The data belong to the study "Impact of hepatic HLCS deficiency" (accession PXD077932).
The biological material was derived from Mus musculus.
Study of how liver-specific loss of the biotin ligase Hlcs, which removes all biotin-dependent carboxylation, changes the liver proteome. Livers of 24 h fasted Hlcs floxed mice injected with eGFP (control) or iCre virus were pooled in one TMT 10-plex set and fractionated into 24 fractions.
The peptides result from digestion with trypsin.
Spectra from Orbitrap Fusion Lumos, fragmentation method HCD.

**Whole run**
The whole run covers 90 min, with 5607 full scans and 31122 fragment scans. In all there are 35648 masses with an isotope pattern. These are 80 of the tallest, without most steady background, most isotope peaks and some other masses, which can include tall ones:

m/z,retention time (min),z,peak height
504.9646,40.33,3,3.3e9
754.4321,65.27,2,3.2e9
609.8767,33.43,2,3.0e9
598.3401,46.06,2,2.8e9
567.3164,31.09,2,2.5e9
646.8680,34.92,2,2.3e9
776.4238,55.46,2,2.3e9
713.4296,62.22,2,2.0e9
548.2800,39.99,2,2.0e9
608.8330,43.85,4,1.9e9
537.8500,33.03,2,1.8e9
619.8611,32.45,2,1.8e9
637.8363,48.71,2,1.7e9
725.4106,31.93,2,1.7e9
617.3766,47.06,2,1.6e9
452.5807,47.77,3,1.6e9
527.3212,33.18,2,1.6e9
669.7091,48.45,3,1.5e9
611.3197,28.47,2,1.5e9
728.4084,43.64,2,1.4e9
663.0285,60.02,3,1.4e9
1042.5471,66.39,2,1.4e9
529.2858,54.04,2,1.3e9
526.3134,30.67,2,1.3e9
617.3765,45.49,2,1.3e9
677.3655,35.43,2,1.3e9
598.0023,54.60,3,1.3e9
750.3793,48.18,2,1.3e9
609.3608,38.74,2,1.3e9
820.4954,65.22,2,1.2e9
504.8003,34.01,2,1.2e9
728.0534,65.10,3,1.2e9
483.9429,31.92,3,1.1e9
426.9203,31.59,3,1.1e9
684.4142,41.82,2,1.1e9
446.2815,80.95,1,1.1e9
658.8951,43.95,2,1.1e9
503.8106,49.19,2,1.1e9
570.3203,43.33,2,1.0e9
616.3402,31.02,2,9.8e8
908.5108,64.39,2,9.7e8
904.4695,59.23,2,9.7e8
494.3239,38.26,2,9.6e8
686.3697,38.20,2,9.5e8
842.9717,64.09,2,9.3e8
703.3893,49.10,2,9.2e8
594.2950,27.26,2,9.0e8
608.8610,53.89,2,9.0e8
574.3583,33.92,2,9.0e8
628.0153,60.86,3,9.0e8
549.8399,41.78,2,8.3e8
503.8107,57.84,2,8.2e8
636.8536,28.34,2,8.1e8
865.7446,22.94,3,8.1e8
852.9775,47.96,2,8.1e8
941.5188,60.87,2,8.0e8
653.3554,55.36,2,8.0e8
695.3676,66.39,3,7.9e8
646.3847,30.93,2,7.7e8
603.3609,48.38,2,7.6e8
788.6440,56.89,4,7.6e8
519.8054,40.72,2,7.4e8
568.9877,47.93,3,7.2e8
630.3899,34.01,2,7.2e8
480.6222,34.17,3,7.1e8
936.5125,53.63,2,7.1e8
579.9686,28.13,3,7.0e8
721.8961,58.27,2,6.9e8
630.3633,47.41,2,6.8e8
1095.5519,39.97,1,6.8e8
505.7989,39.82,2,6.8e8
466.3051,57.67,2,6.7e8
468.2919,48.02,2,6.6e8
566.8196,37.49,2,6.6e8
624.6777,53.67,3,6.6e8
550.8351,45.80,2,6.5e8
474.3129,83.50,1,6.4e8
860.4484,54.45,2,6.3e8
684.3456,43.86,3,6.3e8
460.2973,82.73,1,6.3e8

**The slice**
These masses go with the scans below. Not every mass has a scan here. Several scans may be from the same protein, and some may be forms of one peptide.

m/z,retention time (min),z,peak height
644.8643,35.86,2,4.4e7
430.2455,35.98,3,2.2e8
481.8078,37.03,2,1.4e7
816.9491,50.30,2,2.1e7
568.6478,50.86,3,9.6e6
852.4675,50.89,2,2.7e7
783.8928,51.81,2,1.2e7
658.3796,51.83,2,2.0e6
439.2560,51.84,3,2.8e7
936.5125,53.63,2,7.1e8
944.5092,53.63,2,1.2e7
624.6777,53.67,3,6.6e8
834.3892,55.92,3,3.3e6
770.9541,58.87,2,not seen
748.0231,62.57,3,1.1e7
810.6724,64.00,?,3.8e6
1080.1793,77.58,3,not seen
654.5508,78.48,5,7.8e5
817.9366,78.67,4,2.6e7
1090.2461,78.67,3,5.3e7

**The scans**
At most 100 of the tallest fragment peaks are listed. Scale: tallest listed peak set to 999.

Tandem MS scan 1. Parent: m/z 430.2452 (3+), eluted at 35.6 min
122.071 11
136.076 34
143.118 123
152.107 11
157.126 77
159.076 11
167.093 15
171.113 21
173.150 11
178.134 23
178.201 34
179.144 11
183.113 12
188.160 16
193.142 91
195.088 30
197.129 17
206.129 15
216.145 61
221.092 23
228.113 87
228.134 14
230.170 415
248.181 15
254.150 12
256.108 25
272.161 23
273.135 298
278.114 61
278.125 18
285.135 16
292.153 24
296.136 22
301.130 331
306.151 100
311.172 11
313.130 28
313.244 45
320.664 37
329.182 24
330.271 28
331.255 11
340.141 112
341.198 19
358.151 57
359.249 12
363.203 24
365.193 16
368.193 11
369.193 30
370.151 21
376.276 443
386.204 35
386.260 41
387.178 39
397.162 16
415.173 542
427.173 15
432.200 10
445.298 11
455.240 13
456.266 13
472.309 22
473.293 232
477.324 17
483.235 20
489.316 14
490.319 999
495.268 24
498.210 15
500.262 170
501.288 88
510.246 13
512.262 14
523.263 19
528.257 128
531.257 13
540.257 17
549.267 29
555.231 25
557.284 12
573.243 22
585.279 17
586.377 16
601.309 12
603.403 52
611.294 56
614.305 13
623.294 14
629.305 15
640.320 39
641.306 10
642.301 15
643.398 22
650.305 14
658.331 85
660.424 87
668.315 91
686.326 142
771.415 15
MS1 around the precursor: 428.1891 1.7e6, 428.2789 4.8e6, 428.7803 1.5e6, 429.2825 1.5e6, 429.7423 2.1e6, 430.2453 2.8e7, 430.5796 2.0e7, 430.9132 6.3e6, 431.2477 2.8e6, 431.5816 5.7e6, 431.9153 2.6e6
Likeliest peptide: HYGGLTGLNK(+229.16) [99%]
Assigned peaks:
* 376.276 = y1
* 490.319 = y2
* 603.403 = y3
* 660.424 = y4
* 301.130 = b2
* 358.151 = b3
* 415.173 = b4
* 528.257 = b5
* 629.305 = b6
* 686.326 = b7
* 359.249 = y1-NH3
* 472.309 = y2-H2O
* 473.293 = y2-NH3
* 586.377 = y3-NH3
* 643.398 = y4-NH3
* 340.141 = b3-H2O
* 397.162 = b4-H2O
* 510.246 = b5-H2O
* 611.294 = b6-H2O
* 306.151 = b6-H2O++
* 668.315 = b7-H2O
* 273.135 = a2
* 387.178 = a4
* 500.262 = a5
* 601.309 = a6
* 658.331 = a7
* 143.118 = GL-CO internal
* 159.076 = TG internal
* 171.113 = GL internal
* 221.092 = YG internal
* 228.134 = LN internal
* 254.150 = GLT-H2O internal
* 272.161 = GLT internal
* 278.114 = YGG internal
* 329.182 = GGLT internal
* 386.204 = TGLN internal
* 136.076 = immonium Y
* 230.170 = cleaved tag

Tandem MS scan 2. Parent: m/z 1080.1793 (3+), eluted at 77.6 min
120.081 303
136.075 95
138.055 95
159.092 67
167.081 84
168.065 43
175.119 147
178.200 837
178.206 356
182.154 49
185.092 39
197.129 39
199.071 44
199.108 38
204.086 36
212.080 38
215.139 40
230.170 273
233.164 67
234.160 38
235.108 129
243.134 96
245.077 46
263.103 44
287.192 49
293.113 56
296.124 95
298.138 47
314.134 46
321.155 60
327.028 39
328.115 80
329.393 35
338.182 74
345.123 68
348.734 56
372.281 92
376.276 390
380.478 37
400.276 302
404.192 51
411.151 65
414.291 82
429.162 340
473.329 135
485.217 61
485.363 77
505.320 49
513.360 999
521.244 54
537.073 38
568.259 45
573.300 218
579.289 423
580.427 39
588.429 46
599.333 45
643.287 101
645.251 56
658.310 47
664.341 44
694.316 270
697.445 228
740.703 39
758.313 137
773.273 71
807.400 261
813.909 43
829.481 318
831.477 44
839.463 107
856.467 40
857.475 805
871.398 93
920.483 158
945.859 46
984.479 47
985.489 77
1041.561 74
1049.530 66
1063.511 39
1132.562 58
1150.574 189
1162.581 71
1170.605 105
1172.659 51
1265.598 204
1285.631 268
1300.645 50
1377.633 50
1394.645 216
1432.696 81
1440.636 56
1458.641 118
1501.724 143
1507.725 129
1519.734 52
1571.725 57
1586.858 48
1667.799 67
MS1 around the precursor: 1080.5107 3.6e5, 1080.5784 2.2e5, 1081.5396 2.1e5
Likeliest peptide: (+229.16)-GLLPSC(+57.02)PSEDFSFIEDTEILDSAM(+15.99)YR selected as M+1 [99%]
Assigned peaks:
* 175.119 = y1
* 338.182 = y2
* 485.217 = y3
* 643.287 = y5
* 758.313 = y6
* 871.398 = y7
* 984.479 = y8
* 1458.641 = y12
* 1571.725 = y13
* 287.192 = b1
* 400.276 = b2
* 513.360 = b3
* 697.445 = b5
* 857.475 = b6
* 1041.561 = b8
* 1170.605 = b9
* 1285.631 = b10
* 1432.696 = b11
* 1519.734 = b12
* 321.155 = y2-NH3
* 579.289 = y5-CH4SO
* 694.316 = y6-CH4SO
* 807.400 = y7-CH4SO
* 920.483 = y8-CH4SO
* 1049.530 = y9-CH4SO
* 1150.574 = y10-CH4SO
* 1265.598 = y11-CH4SO
* 1394.645 = y12-CH4SO
* 1440.636 = y12-H2O
* 1507.725 = y13-CH4SO
* 839.463 = b6-H2O
* 1501.724 = b12-H2O
* 372.281 = a2
* 485.363 = a3
* 829.481 = a6
* 296.124 = PSE-H2O internal
* 314.134 = PSE internal
* 345.123 = PSC(+57.02) internal
* 429.162 = PSED internal
* 120.081 = immonium F
* 136.075 = immonium Y
* 230.170 = cleaved tag
* 985.489 = y8 isotope

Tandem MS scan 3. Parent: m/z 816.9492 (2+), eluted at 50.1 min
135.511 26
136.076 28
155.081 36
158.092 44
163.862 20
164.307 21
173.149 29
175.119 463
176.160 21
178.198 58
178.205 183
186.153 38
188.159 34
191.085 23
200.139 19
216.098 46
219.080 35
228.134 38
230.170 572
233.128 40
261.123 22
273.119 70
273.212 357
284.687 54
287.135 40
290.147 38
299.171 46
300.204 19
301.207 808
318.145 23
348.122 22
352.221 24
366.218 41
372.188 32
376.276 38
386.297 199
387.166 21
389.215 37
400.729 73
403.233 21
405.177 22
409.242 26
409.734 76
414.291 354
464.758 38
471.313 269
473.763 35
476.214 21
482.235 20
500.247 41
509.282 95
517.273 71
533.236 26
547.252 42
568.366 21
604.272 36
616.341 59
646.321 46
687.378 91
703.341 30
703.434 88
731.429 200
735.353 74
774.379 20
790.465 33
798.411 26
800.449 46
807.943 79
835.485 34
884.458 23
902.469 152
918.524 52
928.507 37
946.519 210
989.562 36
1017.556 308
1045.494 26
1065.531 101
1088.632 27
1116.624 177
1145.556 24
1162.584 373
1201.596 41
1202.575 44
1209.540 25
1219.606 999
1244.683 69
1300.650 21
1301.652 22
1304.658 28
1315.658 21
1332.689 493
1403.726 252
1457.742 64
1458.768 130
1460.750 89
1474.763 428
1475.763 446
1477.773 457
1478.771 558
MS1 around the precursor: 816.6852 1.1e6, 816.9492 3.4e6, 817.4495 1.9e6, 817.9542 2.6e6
Likeliest peptide: (+229.16)-AIGPYSQAVQVDR [99%]
Assigned peaks:
* 175.119 = y1
* 290.147 = y2
* 389.215 = y3
* 517.273 = y4
* 616.341 = y5
* 687.378 = y6
* 902.469 = y8
* 1065.531 = y9
* 1162.584 = y10
* 1219.606 = y11
* 1332.689 = y12
* 301.207 = b1
* 414.291 = b2
* 471.313 = b3
* 568.366 = b4
* 731.429 = b5
* 946.519 = b7
* 1017.556 = b8
* 1116.624 = b9
* 1244.683 = b10
* 1458.768 = b12
* 158.092 = y1-NH3
* 273.119 = y2-NH3
* 372.188 = y3-NH3
* 500.247 = y4-NH3
* 798.411 = y7-NH3
* 884.458 = y8-H2O
* 1145.556 = y10-NH3
* 1201.596 = y11-H2O
* 1202.575 = y11-NH3
* 1315.658 = y12-NH3
* 800.449 = b6-H2O
* 928.507 = b7-H2O
* 273.212 = a1
* 386.297 = a2
* 703.434 = a5
* 918.524 = a7
* 989.562 = a8
* 1088.632 = a9
* 807.943 = p-H2O++
* 155.081 = GP internal
* 200.139 = VQ-CO internal
* 216.098 = SQ internal
* 228.134 = VQ internal
* 233.128 = PY-CO internal
* 261.123 = PY internal
* 287.135 = SQA internal
* 299.171 = QAV internal
* 318.145 = GPY internal
* 405.177 = GPYS internal
* 476.214 = PYSQ internal
* 547.252 = PYSQA internal
* 646.321 = PYSQAV internal
* 136.076 = immonium Y
* 230.170 = cleaved tag

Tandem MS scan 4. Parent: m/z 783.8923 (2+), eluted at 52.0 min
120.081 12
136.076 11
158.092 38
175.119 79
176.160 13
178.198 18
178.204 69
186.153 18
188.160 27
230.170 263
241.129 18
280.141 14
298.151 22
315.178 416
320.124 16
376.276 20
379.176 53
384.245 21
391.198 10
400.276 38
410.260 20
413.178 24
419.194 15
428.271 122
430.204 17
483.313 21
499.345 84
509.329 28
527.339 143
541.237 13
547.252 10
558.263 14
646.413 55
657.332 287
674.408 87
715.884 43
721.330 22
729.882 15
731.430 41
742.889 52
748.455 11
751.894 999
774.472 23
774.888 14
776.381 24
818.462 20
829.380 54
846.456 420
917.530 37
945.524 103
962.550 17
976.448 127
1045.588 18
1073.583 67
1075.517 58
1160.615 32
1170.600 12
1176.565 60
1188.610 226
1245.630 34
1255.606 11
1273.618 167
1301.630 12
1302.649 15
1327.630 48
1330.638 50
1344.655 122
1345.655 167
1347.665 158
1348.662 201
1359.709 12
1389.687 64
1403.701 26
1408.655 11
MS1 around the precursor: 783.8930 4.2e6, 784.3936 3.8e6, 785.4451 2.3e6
Likeliest peptide: (+229.16)-PTVFGDVQDGM(+15.99)R [99%]
Assigned peaks:
* 175.119 = y1
* 379.176 = y3
* 721.330 = y6
* 428.271 = b2
* 527.339 = b3
* 674.408 = b4
* 731.430 = b5
* 846.456 = b6
* 945.524 = b7
* 1073.583 = b8
* 1188.610 = b9
* 1245.630 = b10
* 158.092 = y1-NH3
* 315.178 = y3-CH4SO
* 430.204 = y4-CH4SO
* 558.263 = y5-CH4SO
* 657.332 = y6-CH4SO
* 829.380 = y8-CH4SO
* 976.448 = y9-CH4SO
* 1075.517 = y10-CH4SO
* 1176.565 = y11-CH4SO
* 410.260 = b2-H2O
* 509.329 = b3-H2O
* 1170.600 = b9-H2O
* 400.276 = a2
* 499.345 = a3
* 646.413 = a4
* 818.462 = a6
* 917.530 = a7
* 1045.588 = a8
* 1160.615 = a9
* 751.894 = p-CH4SO++
* 774.888 = p-H2O++
* 320.124 = FGD internal
* 419.194 = VFGD internal
* 120.081 = immonium F
* 230.170 = cleaved tag

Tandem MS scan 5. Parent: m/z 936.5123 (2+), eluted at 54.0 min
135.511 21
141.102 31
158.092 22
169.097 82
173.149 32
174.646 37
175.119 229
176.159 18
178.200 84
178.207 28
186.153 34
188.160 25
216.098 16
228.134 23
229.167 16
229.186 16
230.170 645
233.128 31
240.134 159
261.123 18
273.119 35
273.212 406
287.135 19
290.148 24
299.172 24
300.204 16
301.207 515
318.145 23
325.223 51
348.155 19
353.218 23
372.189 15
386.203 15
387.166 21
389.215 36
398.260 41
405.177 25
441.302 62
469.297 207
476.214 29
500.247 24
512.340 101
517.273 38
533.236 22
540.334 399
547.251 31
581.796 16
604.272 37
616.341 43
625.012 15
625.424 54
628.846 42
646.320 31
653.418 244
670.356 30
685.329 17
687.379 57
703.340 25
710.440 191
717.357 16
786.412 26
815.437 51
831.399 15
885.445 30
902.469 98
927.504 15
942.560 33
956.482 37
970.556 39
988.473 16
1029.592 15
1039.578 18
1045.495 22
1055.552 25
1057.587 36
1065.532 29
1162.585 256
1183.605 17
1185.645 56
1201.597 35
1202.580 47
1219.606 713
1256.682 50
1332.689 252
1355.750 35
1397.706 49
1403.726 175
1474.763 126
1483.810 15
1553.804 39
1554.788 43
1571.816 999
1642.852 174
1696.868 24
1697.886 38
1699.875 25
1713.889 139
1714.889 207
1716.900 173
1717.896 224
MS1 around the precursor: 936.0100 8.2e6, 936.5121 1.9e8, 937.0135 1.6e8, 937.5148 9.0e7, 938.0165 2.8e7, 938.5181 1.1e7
Relative to scan 3, the neutral mass is about 239.13 Da heavier. The peaks in common include that scan's y4, y5, y6, y8, y9, y10, y11 and y12. Moved by the same mass: that scan's b2 to 653.418 (b5 here), b3 to 710.440 (b6 here), b5 to 970.556 (b8 here), b7 to 1185.645 (b10 here), b8 to 1256.682 (b11 here).
Likeliest peptide: (+229.16)-APAAIGPYSQAVQVDR [99%]
Assigned peaks:
* 175.119 = y1
* 290.148 = y2
* 389.215 = y3
* 517.273 = y4
* 616.341 = y5
* 687.379 = y6
* 815.437 = y7
* 902.469 = y8
* 1065.532 = y9
* 1162.585 = y10
* 581.796 = y10++
* 1219.606 = y11
* 1332.689 = y12
* 1403.726 = y13
* 1474.763 = y14
* 1571.816 = y15
* 786.412 = y15++
* 301.207 = b1
* 398.260 = b2
* 469.297 = b3
* 540.334 = b4
* 653.418 = b5
* 710.440 = b6
* 970.556 = b8
* 1057.587 = b9
* 1185.645 = b10
* 1256.682 = b11
* 1355.750 = b12
* 1483.810 = b13
* 158.092 = y1-NH3
* 273.119 = y2-NH3
* 372.189 = y3-NH3
* 500.247 = y4-NH3
* 670.356 = y6-NH3
* 885.445 = y8-NH3
* 1201.597 = y11-H2O
* 1202.580 = y11-NH3
* 1553.804 = y15-H2O
* 1554.788 = y15-NH3
* 1039.578 = b9-H2O
* 273.212 = a1
* 441.302 = a3
* 512.340 = a4
* 625.424 = a5
* 942.560 = a8
* 1029.592 = a9
* 927.504 = p-H2O++
* 141.102 = PA-CO internal
* 169.097 = PA internal
* 216.098 = SQ internal
* 228.134 = VQ internal
* 233.128 = PY-CO internal
* 240.134 = PAA internal
* 261.123 = PY internal
* 287.135 = SQA internal
* 299.172 = QAV internal
* 318.145 = GPY internal
* 348.155 = PYS internal
* 353.218 = PAAI internal
* 386.203 = SQAV internal
* 405.177 = GPYS internal
* 476.214 = PYSQ internal
* 547.251 = PYSQA internal
* 646.320 = PYSQAV internal
* 230.170 = cleaved tag

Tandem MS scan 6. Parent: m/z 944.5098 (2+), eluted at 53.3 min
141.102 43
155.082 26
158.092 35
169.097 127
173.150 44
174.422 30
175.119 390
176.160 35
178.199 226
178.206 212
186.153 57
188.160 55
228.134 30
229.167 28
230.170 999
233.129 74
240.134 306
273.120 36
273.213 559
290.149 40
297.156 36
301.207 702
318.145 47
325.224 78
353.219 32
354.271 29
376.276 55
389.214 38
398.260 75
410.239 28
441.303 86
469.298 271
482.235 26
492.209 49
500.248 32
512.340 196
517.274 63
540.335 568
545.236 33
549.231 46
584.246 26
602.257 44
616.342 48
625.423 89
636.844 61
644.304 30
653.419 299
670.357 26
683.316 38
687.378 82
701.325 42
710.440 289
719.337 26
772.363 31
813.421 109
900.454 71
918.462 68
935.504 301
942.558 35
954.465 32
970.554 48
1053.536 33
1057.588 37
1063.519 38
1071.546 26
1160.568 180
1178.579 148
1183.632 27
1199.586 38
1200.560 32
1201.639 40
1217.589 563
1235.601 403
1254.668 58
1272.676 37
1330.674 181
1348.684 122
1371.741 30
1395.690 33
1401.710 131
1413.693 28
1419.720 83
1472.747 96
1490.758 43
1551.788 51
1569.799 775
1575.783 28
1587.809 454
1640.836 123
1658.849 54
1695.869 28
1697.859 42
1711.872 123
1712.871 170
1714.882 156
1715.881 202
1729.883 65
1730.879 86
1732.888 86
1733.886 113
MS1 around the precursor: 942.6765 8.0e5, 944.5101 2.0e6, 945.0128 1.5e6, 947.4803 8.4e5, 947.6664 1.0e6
Likeliest peptide: unidentified

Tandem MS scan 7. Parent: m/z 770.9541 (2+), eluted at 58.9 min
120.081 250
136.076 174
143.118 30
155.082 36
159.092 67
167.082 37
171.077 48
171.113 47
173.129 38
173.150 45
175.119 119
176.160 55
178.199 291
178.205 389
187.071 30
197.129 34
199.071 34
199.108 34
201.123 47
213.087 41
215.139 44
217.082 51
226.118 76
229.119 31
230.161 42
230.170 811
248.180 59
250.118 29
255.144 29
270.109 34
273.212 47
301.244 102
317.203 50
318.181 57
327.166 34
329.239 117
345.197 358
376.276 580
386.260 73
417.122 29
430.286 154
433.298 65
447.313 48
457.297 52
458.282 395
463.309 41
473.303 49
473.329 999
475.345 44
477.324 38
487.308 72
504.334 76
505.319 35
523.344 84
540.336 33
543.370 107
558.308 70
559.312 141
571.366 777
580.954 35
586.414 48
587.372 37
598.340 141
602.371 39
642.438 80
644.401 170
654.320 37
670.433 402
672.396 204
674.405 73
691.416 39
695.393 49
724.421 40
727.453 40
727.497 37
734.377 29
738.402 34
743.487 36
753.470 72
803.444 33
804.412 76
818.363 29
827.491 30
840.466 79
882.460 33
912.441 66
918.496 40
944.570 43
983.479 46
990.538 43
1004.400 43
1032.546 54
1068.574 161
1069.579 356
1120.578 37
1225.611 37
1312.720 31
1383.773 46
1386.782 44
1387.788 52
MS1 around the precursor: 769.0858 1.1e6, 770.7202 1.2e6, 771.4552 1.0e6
Likeliest peptide: (+229.16)-VGPDLELDPK(+229.16) [45%]; else something unlisted [55%]
Assigned peaks:
* 376.276 = y1
* 473.329 = y2
* 329.239 = b1
* 386.260 = b2
* 598.340 = b4
* 840.466 = b6
* 1068.574 = b8
* 301.244 = a1
* 270.109 = GPD internal
* 230.170 = cleaved tag

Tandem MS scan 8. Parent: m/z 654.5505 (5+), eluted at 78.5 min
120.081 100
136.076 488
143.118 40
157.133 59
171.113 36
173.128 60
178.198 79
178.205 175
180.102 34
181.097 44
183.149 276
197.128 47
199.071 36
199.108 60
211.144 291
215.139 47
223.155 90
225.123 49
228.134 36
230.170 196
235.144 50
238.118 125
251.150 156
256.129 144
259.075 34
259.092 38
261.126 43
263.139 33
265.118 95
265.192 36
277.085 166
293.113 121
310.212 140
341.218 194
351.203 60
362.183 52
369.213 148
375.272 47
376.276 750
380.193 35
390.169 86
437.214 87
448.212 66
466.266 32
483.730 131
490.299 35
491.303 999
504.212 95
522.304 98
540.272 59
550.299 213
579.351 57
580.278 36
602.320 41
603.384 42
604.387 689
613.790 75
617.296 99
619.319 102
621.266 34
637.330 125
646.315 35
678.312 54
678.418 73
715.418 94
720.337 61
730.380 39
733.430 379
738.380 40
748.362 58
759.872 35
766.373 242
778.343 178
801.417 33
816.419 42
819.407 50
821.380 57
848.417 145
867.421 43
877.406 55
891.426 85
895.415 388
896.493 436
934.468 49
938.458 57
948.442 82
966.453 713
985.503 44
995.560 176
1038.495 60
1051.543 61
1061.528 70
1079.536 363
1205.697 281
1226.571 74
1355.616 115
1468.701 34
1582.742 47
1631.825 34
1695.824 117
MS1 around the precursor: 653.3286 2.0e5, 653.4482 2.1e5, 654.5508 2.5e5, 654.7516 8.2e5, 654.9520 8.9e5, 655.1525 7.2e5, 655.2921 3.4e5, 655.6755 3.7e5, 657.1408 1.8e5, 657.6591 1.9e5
Likeliest peptide: HLEGLSEEAIM(+15.99)ELNLPTGIPIVYELDK(+229.16) [99%]
Assigned peaks:
* 376.276 = y1
* 491.303 = y2
* 604.387 = y3
* 733.430 = y4
* 896.493 = y5
* 995.560 = y6
* 1205.697 = y8
* 251.150 = b2
* 380.193 = b3
* 437.214 = b4
* 550.299 = b5
* 637.330 = b6
* 766.373 = b7
* 895.415 = b8
* 448.212 = b8++
* 966.453 = b9
* 483.730 = b9++
* 1079.536 = b10
* 540.272 = b10++
* 1226.571 = b11
* 613.790 = b11++
* 1355.616 = b12
* 678.312 = b12++
* 1468.701 = b13
* 1582.742 = b14
* 1695.824 = b15
* 848.417 = b15++
* 715.418 = y4-H2O
* 362.183 = b3-H2O
* 619.319 = b6-H2O
* 748.362 = b7-H2O
* 877.406 = b8-H2O
* 948.442 = b9-H2O
* 1061.528 = b10-H2O
* 1631.825 = b15-CH4SO
* 938.458 = b17-H2O++
* 223.155 = a2
* 522.304 = a5
* 738.380 = a7
* 867.421 = a8
* 1051.543 = a10
* 143.118 = GL-CO internal
* 171.113 = GL internal
* 181.097 = PT-H2O internal
* 183.149 = LP-CO internal
* 199.108 = PT internal
* 211.144 = LP internal
* 228.134 = LN internal
* 235.144 = VY-CO internal
* 238.118 = PTG-H2O internal
* 256.129 = PTG internal
* 259.075 = M(+15.99)E-H2O internal
* 259.092 = EE internal
* 261.126 = IM(+15.99) internal
* 263.139 = VY internal
* 265.118 = YE-CO internal
* 277.085 = M(+15.99)E internal
* 293.113 = YE internal
* 310.212 = PIV internal
* 341.218 = LNL internal
* 369.213 = LPTG internal
* 390.169 = IM(+15.99)E internal
* 466.266 = PTGIP internal
* 504.212 = M(+15.99)ELN internal
* 579.351 = PTGIPI internal
* 602.320 = PIVYE internal
* 136.076 = immonium Y
* 230.170 = cleaved tag

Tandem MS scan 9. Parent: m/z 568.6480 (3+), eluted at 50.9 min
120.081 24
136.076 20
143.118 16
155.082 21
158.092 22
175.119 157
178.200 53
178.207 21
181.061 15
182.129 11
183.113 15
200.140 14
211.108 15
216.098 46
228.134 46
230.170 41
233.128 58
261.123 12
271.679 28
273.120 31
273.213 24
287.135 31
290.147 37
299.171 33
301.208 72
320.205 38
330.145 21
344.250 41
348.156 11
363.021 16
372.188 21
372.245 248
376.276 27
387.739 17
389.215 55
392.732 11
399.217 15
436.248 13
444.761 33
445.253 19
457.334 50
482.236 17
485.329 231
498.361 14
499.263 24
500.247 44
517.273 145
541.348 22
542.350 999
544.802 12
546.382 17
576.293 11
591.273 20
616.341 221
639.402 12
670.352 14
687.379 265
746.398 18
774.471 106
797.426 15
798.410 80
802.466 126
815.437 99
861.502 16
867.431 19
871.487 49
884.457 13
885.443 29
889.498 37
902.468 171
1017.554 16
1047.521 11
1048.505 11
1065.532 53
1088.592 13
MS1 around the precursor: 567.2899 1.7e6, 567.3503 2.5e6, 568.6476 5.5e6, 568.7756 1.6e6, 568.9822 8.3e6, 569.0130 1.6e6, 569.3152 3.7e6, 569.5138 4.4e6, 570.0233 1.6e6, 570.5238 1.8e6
Relative to scan 3, the neutral mass is about 71.04 Da heavier. The peaks in common include that scan's y1, y2, y3, y4, y5, y6, y8 and y9. Shifted by that mass: that scan's b2 to 485.329 (b3 here), b3 to 542.350 (b4 here), b4 to 639.402 (b5 here), b5 to 802.466 (b6 here), b7 to 1017.554 (b8 here).
Likeliest peptide: (+229.16)-AAIGPYSQAVQVDR [99%]
Assigned peaks:
* 175.119 = y1
* 290.147 = y2
* 389.215 = y3
* 517.273 = y4
* 616.341 = y5
* 687.379 = y6
* 815.437 = y7
* 902.468 = y8
* 1065.532 = y9
* 301.208 = b1
* 372.245 = b2
* 485.329 = b3
* 542.350 = b4
* 639.402 = b5
* 802.466 = b6
* 889.498 = b7
* 1017.554 = b8
* 1088.592 = b9
* 158.092 = y1-NH3
* 273.120 = y2-NH3
* 372.188 = y3-NH3
* 499.263 = y4-H2O
* 500.247 = y4-NH3
* 670.352 = y6-NH3
* 797.426 = y7-H2O
* 798.410 = y7-NH3
* 399.217 = y7-H2O++
* 884.457 = y8-H2O
* 885.443 = y8-NH3
* 1047.521 = y9-H2O
* 1048.505 = y9-NH3
* 871.487 = b7-H2O
* 273.213 = a1
* 344.250 = a2
* 457.334 = a3
* 774.471 = a6
* 861.502 = a7
* 155.082 = GP internal
* 200.140 = VQ-CO internal
* 216.098 = SQ internal
* 228.134 = VQ internal
* 233.128 = PY-CO internal
* 261.123 = PY internal
* 287.135 = SQA internal
* 299.171 = QAV internal
* 330.145 = PYS-H2O internal
* 348.156 = PYS internal
* 136.076 = immonium Y
* 230.170 = cleaved tag

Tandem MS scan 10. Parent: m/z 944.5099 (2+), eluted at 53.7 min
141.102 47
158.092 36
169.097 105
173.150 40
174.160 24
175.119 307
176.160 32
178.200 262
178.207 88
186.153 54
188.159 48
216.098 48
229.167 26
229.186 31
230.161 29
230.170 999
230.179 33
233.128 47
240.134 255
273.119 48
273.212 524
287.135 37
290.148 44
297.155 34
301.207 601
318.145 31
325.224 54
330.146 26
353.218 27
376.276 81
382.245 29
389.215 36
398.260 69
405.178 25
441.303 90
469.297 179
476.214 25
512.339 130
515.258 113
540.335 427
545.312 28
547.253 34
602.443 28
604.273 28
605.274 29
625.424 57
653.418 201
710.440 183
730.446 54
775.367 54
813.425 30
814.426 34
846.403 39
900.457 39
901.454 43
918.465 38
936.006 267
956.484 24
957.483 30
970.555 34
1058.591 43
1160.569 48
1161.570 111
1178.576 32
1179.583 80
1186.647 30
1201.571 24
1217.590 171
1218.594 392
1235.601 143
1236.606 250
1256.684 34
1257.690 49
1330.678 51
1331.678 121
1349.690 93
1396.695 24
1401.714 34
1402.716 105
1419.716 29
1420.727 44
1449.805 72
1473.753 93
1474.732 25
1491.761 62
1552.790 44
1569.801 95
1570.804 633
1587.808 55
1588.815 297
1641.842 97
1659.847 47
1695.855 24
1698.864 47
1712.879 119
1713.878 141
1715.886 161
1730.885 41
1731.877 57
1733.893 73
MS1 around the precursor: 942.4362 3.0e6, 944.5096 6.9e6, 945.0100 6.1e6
Likeliest peptide: no reliable match

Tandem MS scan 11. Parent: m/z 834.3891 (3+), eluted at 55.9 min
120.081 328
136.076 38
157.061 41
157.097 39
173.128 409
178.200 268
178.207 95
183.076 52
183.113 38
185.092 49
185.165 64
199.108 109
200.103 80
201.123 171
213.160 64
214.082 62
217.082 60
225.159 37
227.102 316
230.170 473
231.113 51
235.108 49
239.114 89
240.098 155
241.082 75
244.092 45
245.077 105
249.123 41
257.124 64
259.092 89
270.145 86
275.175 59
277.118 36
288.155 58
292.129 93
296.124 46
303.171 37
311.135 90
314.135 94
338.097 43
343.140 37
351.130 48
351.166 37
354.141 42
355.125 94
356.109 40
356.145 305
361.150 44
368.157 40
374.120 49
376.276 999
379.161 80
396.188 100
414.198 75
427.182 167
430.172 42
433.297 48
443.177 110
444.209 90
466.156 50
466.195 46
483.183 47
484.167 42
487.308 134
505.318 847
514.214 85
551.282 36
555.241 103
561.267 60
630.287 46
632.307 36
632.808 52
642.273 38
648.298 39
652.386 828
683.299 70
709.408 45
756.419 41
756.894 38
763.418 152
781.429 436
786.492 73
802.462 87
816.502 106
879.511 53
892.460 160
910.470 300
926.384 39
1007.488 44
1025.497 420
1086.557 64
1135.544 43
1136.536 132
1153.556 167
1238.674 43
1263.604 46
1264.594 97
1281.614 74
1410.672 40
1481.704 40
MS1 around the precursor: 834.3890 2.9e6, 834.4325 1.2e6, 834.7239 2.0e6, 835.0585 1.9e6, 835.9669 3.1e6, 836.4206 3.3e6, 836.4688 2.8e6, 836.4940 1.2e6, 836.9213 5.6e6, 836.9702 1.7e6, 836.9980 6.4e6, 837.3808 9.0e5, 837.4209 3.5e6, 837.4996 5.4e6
Likeliest peptide: SLSSGFSPEEAQQQDEEFEK(+229.16) [99%]
Assigned peaks:
* 376.276 = y1
* 505.318 = y2
* 652.386 = y3
* 781.429 = y4
* 910.470 = y5
* 1025.497 = y6
* 1153.556 = y7
* 1281.614 = y8
* 201.123 = b2
* 288.155 = b3
* 487.308 = y2-H2O
* 763.418 = y4-H2O
* 892.460 = y5-H2O
* 1007.488 = y6-H2O
* 1135.544 = y7-H2O
* 1136.536 = y7-NH3
* 1263.604 = y8-H2O
* 1264.594 = y8-NH3
* 632.307 = y8-H2O++
* 183.113 = b2-H2O
* 270.145 = b3-H2O
* 414.198 = b5-H2O
* 561.267 = b6-H2O
* 648.298 = b7-H2O
* 173.128 = a2
* 157.097 = SP-CO internal
* 185.092 = SP internal
* 199.108 = PE-CO internal
* 200.103 = AQ internal
* 217.082 = DE-CO internal
* 227.102 = PE internal
* 235.108 = FS internal
* 241.082 = EE-H2O internal
* 244.092 = QD internal
* 245.077 = DE internal
* 249.123 = EF-CO internal
* 257.124 = QQ internal
* 259.092 = EE internal
* 277.118 = EF internal
* 292.129 = SGF internal
* 296.124 = SPE-H2O internal
* 314.135 = SPE internal
* 356.109 = DEE-H2O internal
* 356.145 = PEE internal
* 374.120 = DEE internal
* 379.161 = SSGF internal
* 427.182 = PEEA internal
* 443.177 = SPEE internal
* 555.241 = PEEAQ internal
* 683.299 = PEEAQQ internal
* 120.081 = immonium F
* 230.170 = cleaved tag
* 632.808 = y8-H2O++ isotope

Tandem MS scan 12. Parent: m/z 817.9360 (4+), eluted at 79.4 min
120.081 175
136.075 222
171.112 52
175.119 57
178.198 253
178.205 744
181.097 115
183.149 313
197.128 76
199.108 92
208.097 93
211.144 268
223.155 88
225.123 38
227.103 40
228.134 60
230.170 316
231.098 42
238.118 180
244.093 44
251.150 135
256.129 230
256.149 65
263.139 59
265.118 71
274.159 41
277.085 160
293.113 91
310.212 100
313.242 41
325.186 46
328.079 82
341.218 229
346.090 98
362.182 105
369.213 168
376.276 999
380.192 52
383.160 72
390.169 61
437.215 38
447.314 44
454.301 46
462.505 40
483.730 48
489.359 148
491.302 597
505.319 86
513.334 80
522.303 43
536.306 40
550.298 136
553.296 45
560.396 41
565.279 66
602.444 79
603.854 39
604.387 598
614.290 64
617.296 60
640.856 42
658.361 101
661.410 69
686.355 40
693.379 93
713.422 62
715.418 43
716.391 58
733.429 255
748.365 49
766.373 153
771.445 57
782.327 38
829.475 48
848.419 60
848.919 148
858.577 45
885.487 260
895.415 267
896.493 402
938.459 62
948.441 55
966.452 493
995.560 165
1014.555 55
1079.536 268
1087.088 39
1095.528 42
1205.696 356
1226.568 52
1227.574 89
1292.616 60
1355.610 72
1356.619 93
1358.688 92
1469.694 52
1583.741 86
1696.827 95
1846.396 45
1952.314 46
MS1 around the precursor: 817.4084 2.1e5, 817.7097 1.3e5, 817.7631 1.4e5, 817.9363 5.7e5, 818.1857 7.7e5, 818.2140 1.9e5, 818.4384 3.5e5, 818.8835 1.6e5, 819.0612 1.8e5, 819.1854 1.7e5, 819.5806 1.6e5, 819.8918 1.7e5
Same neutral mass as scan 8, in a different charge state. The peaks in common include that scan's b15++, y1, y2, y3, y4, y5, y6 and y8.
Likeliest peptide: HLEGLSEEAIM(+15.99)ELNLPTGIPIVYELDK(+229.16) [99%]
Assigned peaks:
* 376.276 = y1
* 491.302 = y2
* 604.387 = y3
* 733.429 = y4
* 896.493 = y5
* 995.560 = y6
* 1205.696 = y8
* 251.150 = b2
* 380.192 = b3
* 437.215 = b4
* 550.298 = b5
* 766.373 = b7
* 895.415 = b8
* 966.452 = b9
* 483.730 = b9++
* 1079.536 = b10
* 1226.568 = b11
* 1355.610 = b12
* 848.419 = b15++
* 715.418 = y4-H2O
* 1087.088 = y17-NH3++
* 362.182 = b3-H2O
* 748.365 = b7-H2O
* 948.441 = b9-H2O
* 938.459 = b17-H2O++
* 223.155 = a2
* 522.303 = a5
* 171.112 = GL internal
* 181.097 = PT-H2O internal
* 183.149 = LP-CO internal
* 199.108 = PT internal
* 211.144 = LP internal
* 228.134 = LN internal
* 238.118 = PTG-H2O internal
* 256.129 = PTG internal
* 263.139 = VY internal
* 265.118 = YE-CO internal
* 277.085 = M(+15.99)E internal
* 293.113 = YE internal
* 310.212 = PIV internal
* 325.186 = NLP internal
* 341.218 = LNL internal
* 369.213 = LPTG internal
* 390.169 = IM(+15.99)E internal
* 136.075 = immonium Y
* 230.170 = cleaved tag
* 1356.619 = b12 isotope

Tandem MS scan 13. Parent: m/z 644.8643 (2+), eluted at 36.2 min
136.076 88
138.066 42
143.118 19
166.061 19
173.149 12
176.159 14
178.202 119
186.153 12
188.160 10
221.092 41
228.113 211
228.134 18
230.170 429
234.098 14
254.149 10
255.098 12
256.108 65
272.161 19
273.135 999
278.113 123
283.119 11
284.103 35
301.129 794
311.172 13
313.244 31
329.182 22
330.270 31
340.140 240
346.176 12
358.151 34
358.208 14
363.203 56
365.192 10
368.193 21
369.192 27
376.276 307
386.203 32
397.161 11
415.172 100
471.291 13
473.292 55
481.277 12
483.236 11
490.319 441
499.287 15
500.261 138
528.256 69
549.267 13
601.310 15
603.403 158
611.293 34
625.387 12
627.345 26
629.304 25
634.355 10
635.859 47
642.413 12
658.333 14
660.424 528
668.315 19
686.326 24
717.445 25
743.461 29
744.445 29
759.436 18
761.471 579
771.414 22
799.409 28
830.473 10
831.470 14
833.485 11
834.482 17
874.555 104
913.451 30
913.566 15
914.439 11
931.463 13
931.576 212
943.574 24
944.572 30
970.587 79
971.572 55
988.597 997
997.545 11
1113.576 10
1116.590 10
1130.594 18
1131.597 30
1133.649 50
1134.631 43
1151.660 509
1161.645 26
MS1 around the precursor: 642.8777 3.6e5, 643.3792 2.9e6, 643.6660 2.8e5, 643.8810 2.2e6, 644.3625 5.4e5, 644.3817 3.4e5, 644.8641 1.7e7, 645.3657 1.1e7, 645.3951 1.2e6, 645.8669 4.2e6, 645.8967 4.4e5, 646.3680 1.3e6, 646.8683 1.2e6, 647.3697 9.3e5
The same neutral mass as scan 1, in a different charge state. The peaks in common include scan 1's b4, b5, b6, b7, y1, y2, y3 and y4.
Likeliest peptide: HYGGLTGLNK(+229.16) [99%]
Assigned peaks:
* 376.276 = y1
* 490.319 = y2
* 603.403 = y3
* 660.424 = y4
* 761.471 = y5
* 874.555 = y6
* 931.576 = y7
* 988.597 = y8
* 1151.660 = y9
* 301.129 = b2
* 358.151 = b3
* 415.172 = b4
* 528.256 = b5
* 629.304 = b6
* 686.326 = b7
* 799.409 = b8
* 913.451 = b9
* 473.292 = y2-NH3
* 642.413 = y4-H2O
* 743.461 = y5-H2O
* 744.445 = y5-NH3
* 913.566 = y7-H2O
* 970.587 = y8-H2O
* 971.572 = y8-NH3
* 1133.649 = y9-H2O
* 1134.631 = y9-NH3
* 283.119 = b2-H2O
* 340.140 = b3-H2O
* 397.161 = b4-H2O
* 611.293 = b6-H2O
* 668.315 = b7-H2O
* 273.135 = a2
* 500.261 = a5
* 601.310 = a6
* 658.333 = a7
* 771.414 = a8
* 635.859 = p-H2O++
* 221.092 = YG internal
* 228.134 = LN internal
* 254.149 = GLT-H2O internal
* 272.161 = GLT internal
* 278.113 = YGG internal
* 329.182 = GGLT internal
* 386.203 = TGLN internal
* 136.076 = immonium Y
* 230.170 = cleaved tag

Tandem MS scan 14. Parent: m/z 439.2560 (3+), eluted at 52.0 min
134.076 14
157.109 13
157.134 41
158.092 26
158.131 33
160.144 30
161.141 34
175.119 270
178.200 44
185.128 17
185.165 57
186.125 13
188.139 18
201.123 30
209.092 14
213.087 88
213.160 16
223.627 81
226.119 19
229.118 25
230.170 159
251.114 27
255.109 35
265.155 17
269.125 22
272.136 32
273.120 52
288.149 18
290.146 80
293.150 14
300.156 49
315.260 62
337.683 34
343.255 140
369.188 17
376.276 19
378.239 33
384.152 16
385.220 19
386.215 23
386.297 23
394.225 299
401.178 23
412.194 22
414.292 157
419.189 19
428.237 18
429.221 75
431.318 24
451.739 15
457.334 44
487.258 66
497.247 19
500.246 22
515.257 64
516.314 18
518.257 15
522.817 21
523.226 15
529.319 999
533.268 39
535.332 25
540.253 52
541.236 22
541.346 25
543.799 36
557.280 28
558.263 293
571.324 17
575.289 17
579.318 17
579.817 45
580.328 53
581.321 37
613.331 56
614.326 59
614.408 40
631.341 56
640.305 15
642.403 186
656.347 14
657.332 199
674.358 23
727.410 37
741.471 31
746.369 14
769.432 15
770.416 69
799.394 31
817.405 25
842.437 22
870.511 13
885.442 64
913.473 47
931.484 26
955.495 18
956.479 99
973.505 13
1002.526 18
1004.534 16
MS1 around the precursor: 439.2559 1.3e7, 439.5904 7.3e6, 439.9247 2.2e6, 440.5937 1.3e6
Likeliest peptide: (+229.16)-LADLVERDR [99%]
Assigned peaks:
* 175.119 = y1
* 290.146 = y2
* 223.627 = y3++
* 575.289 = y4
* 288.149 = y4++
* 674.358 = y5
* 337.683 = y5++
* 394.225 = y6++
* 451.739 = y7++
* 973.505 = y8
* 487.258 = y8++
* 343.255 = b1
* 414.292 = b2
* 529.319 = b3
* 642.403 = b4
* 741.471 = b5
* 870.511 = b6
* 571.324 = b8++
* 157.109 = y1-H2O
* 158.092 = y1-NH3
* 272.136 = y2-H2O
* 273.120 = y2-NH3
* 428.237 = y3-H2O
* 429.221 = y3-NH3
* 557.280 = y4-H2O
* 558.263 = y4-NH3
* 656.347 = y5-H2O
* 657.332 = y5-NH3
* 769.432 = y6-H2O
* 770.416 = y6-NH3
* 385.220 = y6-H2O++
* 885.442 = y7-NH3
* 955.495 = y8-H2O
* 956.479 = y8-NH3
* 315.260 = a1
* 386.297 = a2
* 614.408 = a4
* 185.165 = LV-CO internal
* 201.123 = DL-CO internal
* 213.160 = LV internal
* 229.118 = DL internal
* 300.156 = ADL internal
* 401.178 = ERD internal
* 500.246 = VERD internal
* 230.170 = cleaved tag

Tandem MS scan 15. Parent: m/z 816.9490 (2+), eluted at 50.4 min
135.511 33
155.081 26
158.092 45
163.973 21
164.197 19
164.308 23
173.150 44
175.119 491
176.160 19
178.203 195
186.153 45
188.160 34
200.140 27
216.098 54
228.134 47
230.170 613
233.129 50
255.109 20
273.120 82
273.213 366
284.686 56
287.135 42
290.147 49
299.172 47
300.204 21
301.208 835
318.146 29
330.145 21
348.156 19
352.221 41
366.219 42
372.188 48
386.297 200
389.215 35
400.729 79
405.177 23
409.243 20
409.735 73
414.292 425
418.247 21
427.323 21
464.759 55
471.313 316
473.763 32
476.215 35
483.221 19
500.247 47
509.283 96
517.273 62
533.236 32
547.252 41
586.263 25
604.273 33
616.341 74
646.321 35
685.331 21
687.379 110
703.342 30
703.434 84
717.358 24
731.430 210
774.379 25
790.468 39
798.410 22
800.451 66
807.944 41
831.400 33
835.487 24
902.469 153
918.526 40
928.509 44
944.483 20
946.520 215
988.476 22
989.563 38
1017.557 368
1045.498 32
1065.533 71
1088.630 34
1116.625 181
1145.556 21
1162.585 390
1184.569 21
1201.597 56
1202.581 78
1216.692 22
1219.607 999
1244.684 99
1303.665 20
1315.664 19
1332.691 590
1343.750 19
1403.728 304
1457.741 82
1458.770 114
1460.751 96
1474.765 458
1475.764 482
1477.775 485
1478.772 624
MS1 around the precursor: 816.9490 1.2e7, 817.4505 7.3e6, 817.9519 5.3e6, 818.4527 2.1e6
Same precursor as scan 3 and at about the same time. Shared peaks include that scan's y4, y5, y6, y8, y9, y10, y11 and y12.
Likeliest peptide: (+229.16)-AIGPYSQAVQVDR [99%]
Assigned peaks:
* 175.119 = y1
* 290.147 = y2
* 389.215 = y3
* 517.273 = y4
* 616.341 = y5
* 687.379 = y6
* 902.469 = y8
* 1065.533 = y9
* 1162.585 = y10
* 1219.607 = y11
* 1332.691 = y12
* 301.208 = b1
* 414.292 = b2
* 471.313 = b3
* 731.430 = b5
* 946.520 = b7
* 1017.557 = b8
* 1116.625 = b9
* 1244.684 = b10
* 1343.750 = b11
* 1458.770 = b12
* 158.092 = y1-NH3
* 273.120 = y2-NH3
* 372.188 = y3-NH3
* 500.247 = y4-NH3
* 798.410 = y7-NH3
* 1145.556 = y10-NH3
* 1201.597 = y11-H2O
* 1202.581 = y11-NH3
* 1315.664 = y12-NH3
* 800.451 = b6-H2O
* 928.509 = b7-H2O
* 273.213 = a1
* 386.297 = a2
* 703.434 = a5
* 918.526 = a7
* 989.563 = a8
* 1088.630 = a9
* 1216.692 = a10
* 807.944 = p-H2O++
* 155.081 = GP internal
* 200.140 = VQ-CO internal
* 216.098 = SQ internal
* 228.134 = VQ internal
* 287.135 = SQA internal
* 299.172 = QAV internal
* 318.146 = GPY internal
* 330.145 = PYS-H2O internal
* 348.156 = PYS internal
* 405.177 = GPYS internal
* 476.215 = PYSQ internal
* 547.252 = PYSQA internal
* 646.321 = PYSQAV internal
* 230.170 = cleaved tag

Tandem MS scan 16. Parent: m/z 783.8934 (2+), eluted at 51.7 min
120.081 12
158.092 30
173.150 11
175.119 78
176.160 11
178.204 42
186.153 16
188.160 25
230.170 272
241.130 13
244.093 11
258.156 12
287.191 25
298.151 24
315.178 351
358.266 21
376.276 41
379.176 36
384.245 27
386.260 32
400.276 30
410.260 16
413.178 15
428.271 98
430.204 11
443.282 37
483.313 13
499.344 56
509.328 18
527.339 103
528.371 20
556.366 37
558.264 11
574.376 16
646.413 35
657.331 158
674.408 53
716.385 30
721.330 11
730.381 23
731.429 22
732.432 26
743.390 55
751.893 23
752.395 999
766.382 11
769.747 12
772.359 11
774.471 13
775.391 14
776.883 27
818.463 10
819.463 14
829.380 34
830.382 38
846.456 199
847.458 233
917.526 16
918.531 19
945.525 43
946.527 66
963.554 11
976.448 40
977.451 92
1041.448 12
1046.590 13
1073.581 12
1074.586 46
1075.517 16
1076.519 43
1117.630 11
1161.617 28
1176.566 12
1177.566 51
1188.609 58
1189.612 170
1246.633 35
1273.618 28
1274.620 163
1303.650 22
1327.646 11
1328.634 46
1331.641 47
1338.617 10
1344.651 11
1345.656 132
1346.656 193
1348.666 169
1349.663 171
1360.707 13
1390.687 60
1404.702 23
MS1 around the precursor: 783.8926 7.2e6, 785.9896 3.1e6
The same precursor as scan 4 and at about the same time. Shared peaks include scan 4's b5, b6, b7, b8, b9, y1, y3 and y6.
Likeliest peptide: (+229.16)-PTVFGDVQDGM(+15.99)R [99%]
Assigned peaks:
* 175.119 = y1
* 379.176 = y3
* 721.330 = y6
* 428.271 = b2
* 527.339 = b3
* 674.408 = b4
* 731.429 = b5
* 846.456 = b6
* 945.525 = b7
* 1073.581 = b8
* 1188.609 = b9
* 158.092 = y1-NH3
* 258.156 = y2-CH4SO
* 315.178 = y3-CH4SO
* 430.204 = y4-CH4SO
* 558.264 = y5-CH4SO
* 657.331 = y6-CH4SO
* 772.359 = y7-CH4SO
* 829.380 = y8-CH4SO
* 976.448 = y9-CH4SO
* 1075.517 = y10-CH4SO
* 1176.566 = y11-CH4SO
* 410.260 = b2-H2O
* 509.328 = b3-H2O
* 400.276 = a2
* 499.344 = a3
* 646.413 = a4
* 818.463 = a6
* 917.526 = a7
* 751.893 = p-CH4SO++
* 120.081 = immonium F
* 230.170 = cleaved tag

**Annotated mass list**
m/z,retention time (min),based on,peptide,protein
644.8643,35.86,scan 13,HYGGLTGLNK(+229.16),Pgam1 (or a close relative)
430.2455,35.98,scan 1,HYGGLTGLNK(+229.16),Pgam1 (or a close relative)
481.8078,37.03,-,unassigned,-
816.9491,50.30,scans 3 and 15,(+229.16)-AIGPYSQAVQVDR,Rida
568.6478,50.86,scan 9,(+229.16)-AAIGPYSQAVQVDR,Rida
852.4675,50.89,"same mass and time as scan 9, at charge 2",(+229.16)-AAIGPYSQAVQVDR,Rida
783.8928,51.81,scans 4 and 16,(+229.16)-PTVFGDVQDGM(+15.99)R,Aldh1b1
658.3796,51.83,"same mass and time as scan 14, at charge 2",(+229.16)-LADLVERDR,Aldh1b1 (or a close relative)
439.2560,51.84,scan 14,(+229.16)-LADLVERDR,Aldh1b1 (or a close relative)
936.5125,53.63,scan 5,(+229.16)-APAAIGPYSQAVQVDR,Rida
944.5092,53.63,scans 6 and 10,unassigned,-
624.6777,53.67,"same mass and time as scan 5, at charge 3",(+229.16)-APAAIGPYSQAVQVDR,Rida
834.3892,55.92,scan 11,SLSSGFSPEEAQQQDEEFEK(+229.16),Tnks1bp1
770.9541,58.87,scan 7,(+229.16)-VGPDLELDPK(+229.16) (only a guess),"Tnks1bp1, if the peptide is right"
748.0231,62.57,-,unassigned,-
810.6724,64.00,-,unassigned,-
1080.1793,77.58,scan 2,(+229.16)-GLLPSC(+57.02)PSEDFSFIEDTEILDSAM(+15.99)YR selected as M+1,Tnks1bp1
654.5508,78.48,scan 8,HLEGLSEEAIM(+15.99)ELNLPTGIPIVYELDK(+229.16),Pgam1
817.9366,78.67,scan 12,HLEGLSEEAIM(+15.99)ELNLPTGIPIVYELDK(+229.16),Pgam1
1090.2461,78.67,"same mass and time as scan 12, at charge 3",HLEGLSEEAIM(+15.99)ELNLPTGIPIVYELDK(+229.16),Pgam1

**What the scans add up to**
- Scans 1, 8, 12 and 13: 2 peptides of Phosphoglycerate mutase 1 (Pgam1, Q9DBJ1). These scans cover residues 91-100 and 196-222 of its 254 residues. 1 of the peptides could also come from a close relative.
- Scans 2 and 11: 2 peptides of 182 kDa tankyrase-1-binding protein (Tnks1bp1, P58871). These scans cover residues 974-993 and 1538-1563 of its 1720 residues. Scan 7 may belong here too.
- Scans 3, 5, 9 and 15: 3 peptides of 2-iminobutanoate/2-iminopropanoate deaminase (Rida, P52760). These scans cover residues 14-29 of its 135 residues.
- Scans 4, 14 and 16: 2 peptides of Aldehyde dehydrogenase X, mitochondrial (Aldh1b1, Q9CZS1). These scans cover residues 110-118 and 402-413 of its 519 residues. 1 of the peptides could also come from a close relative.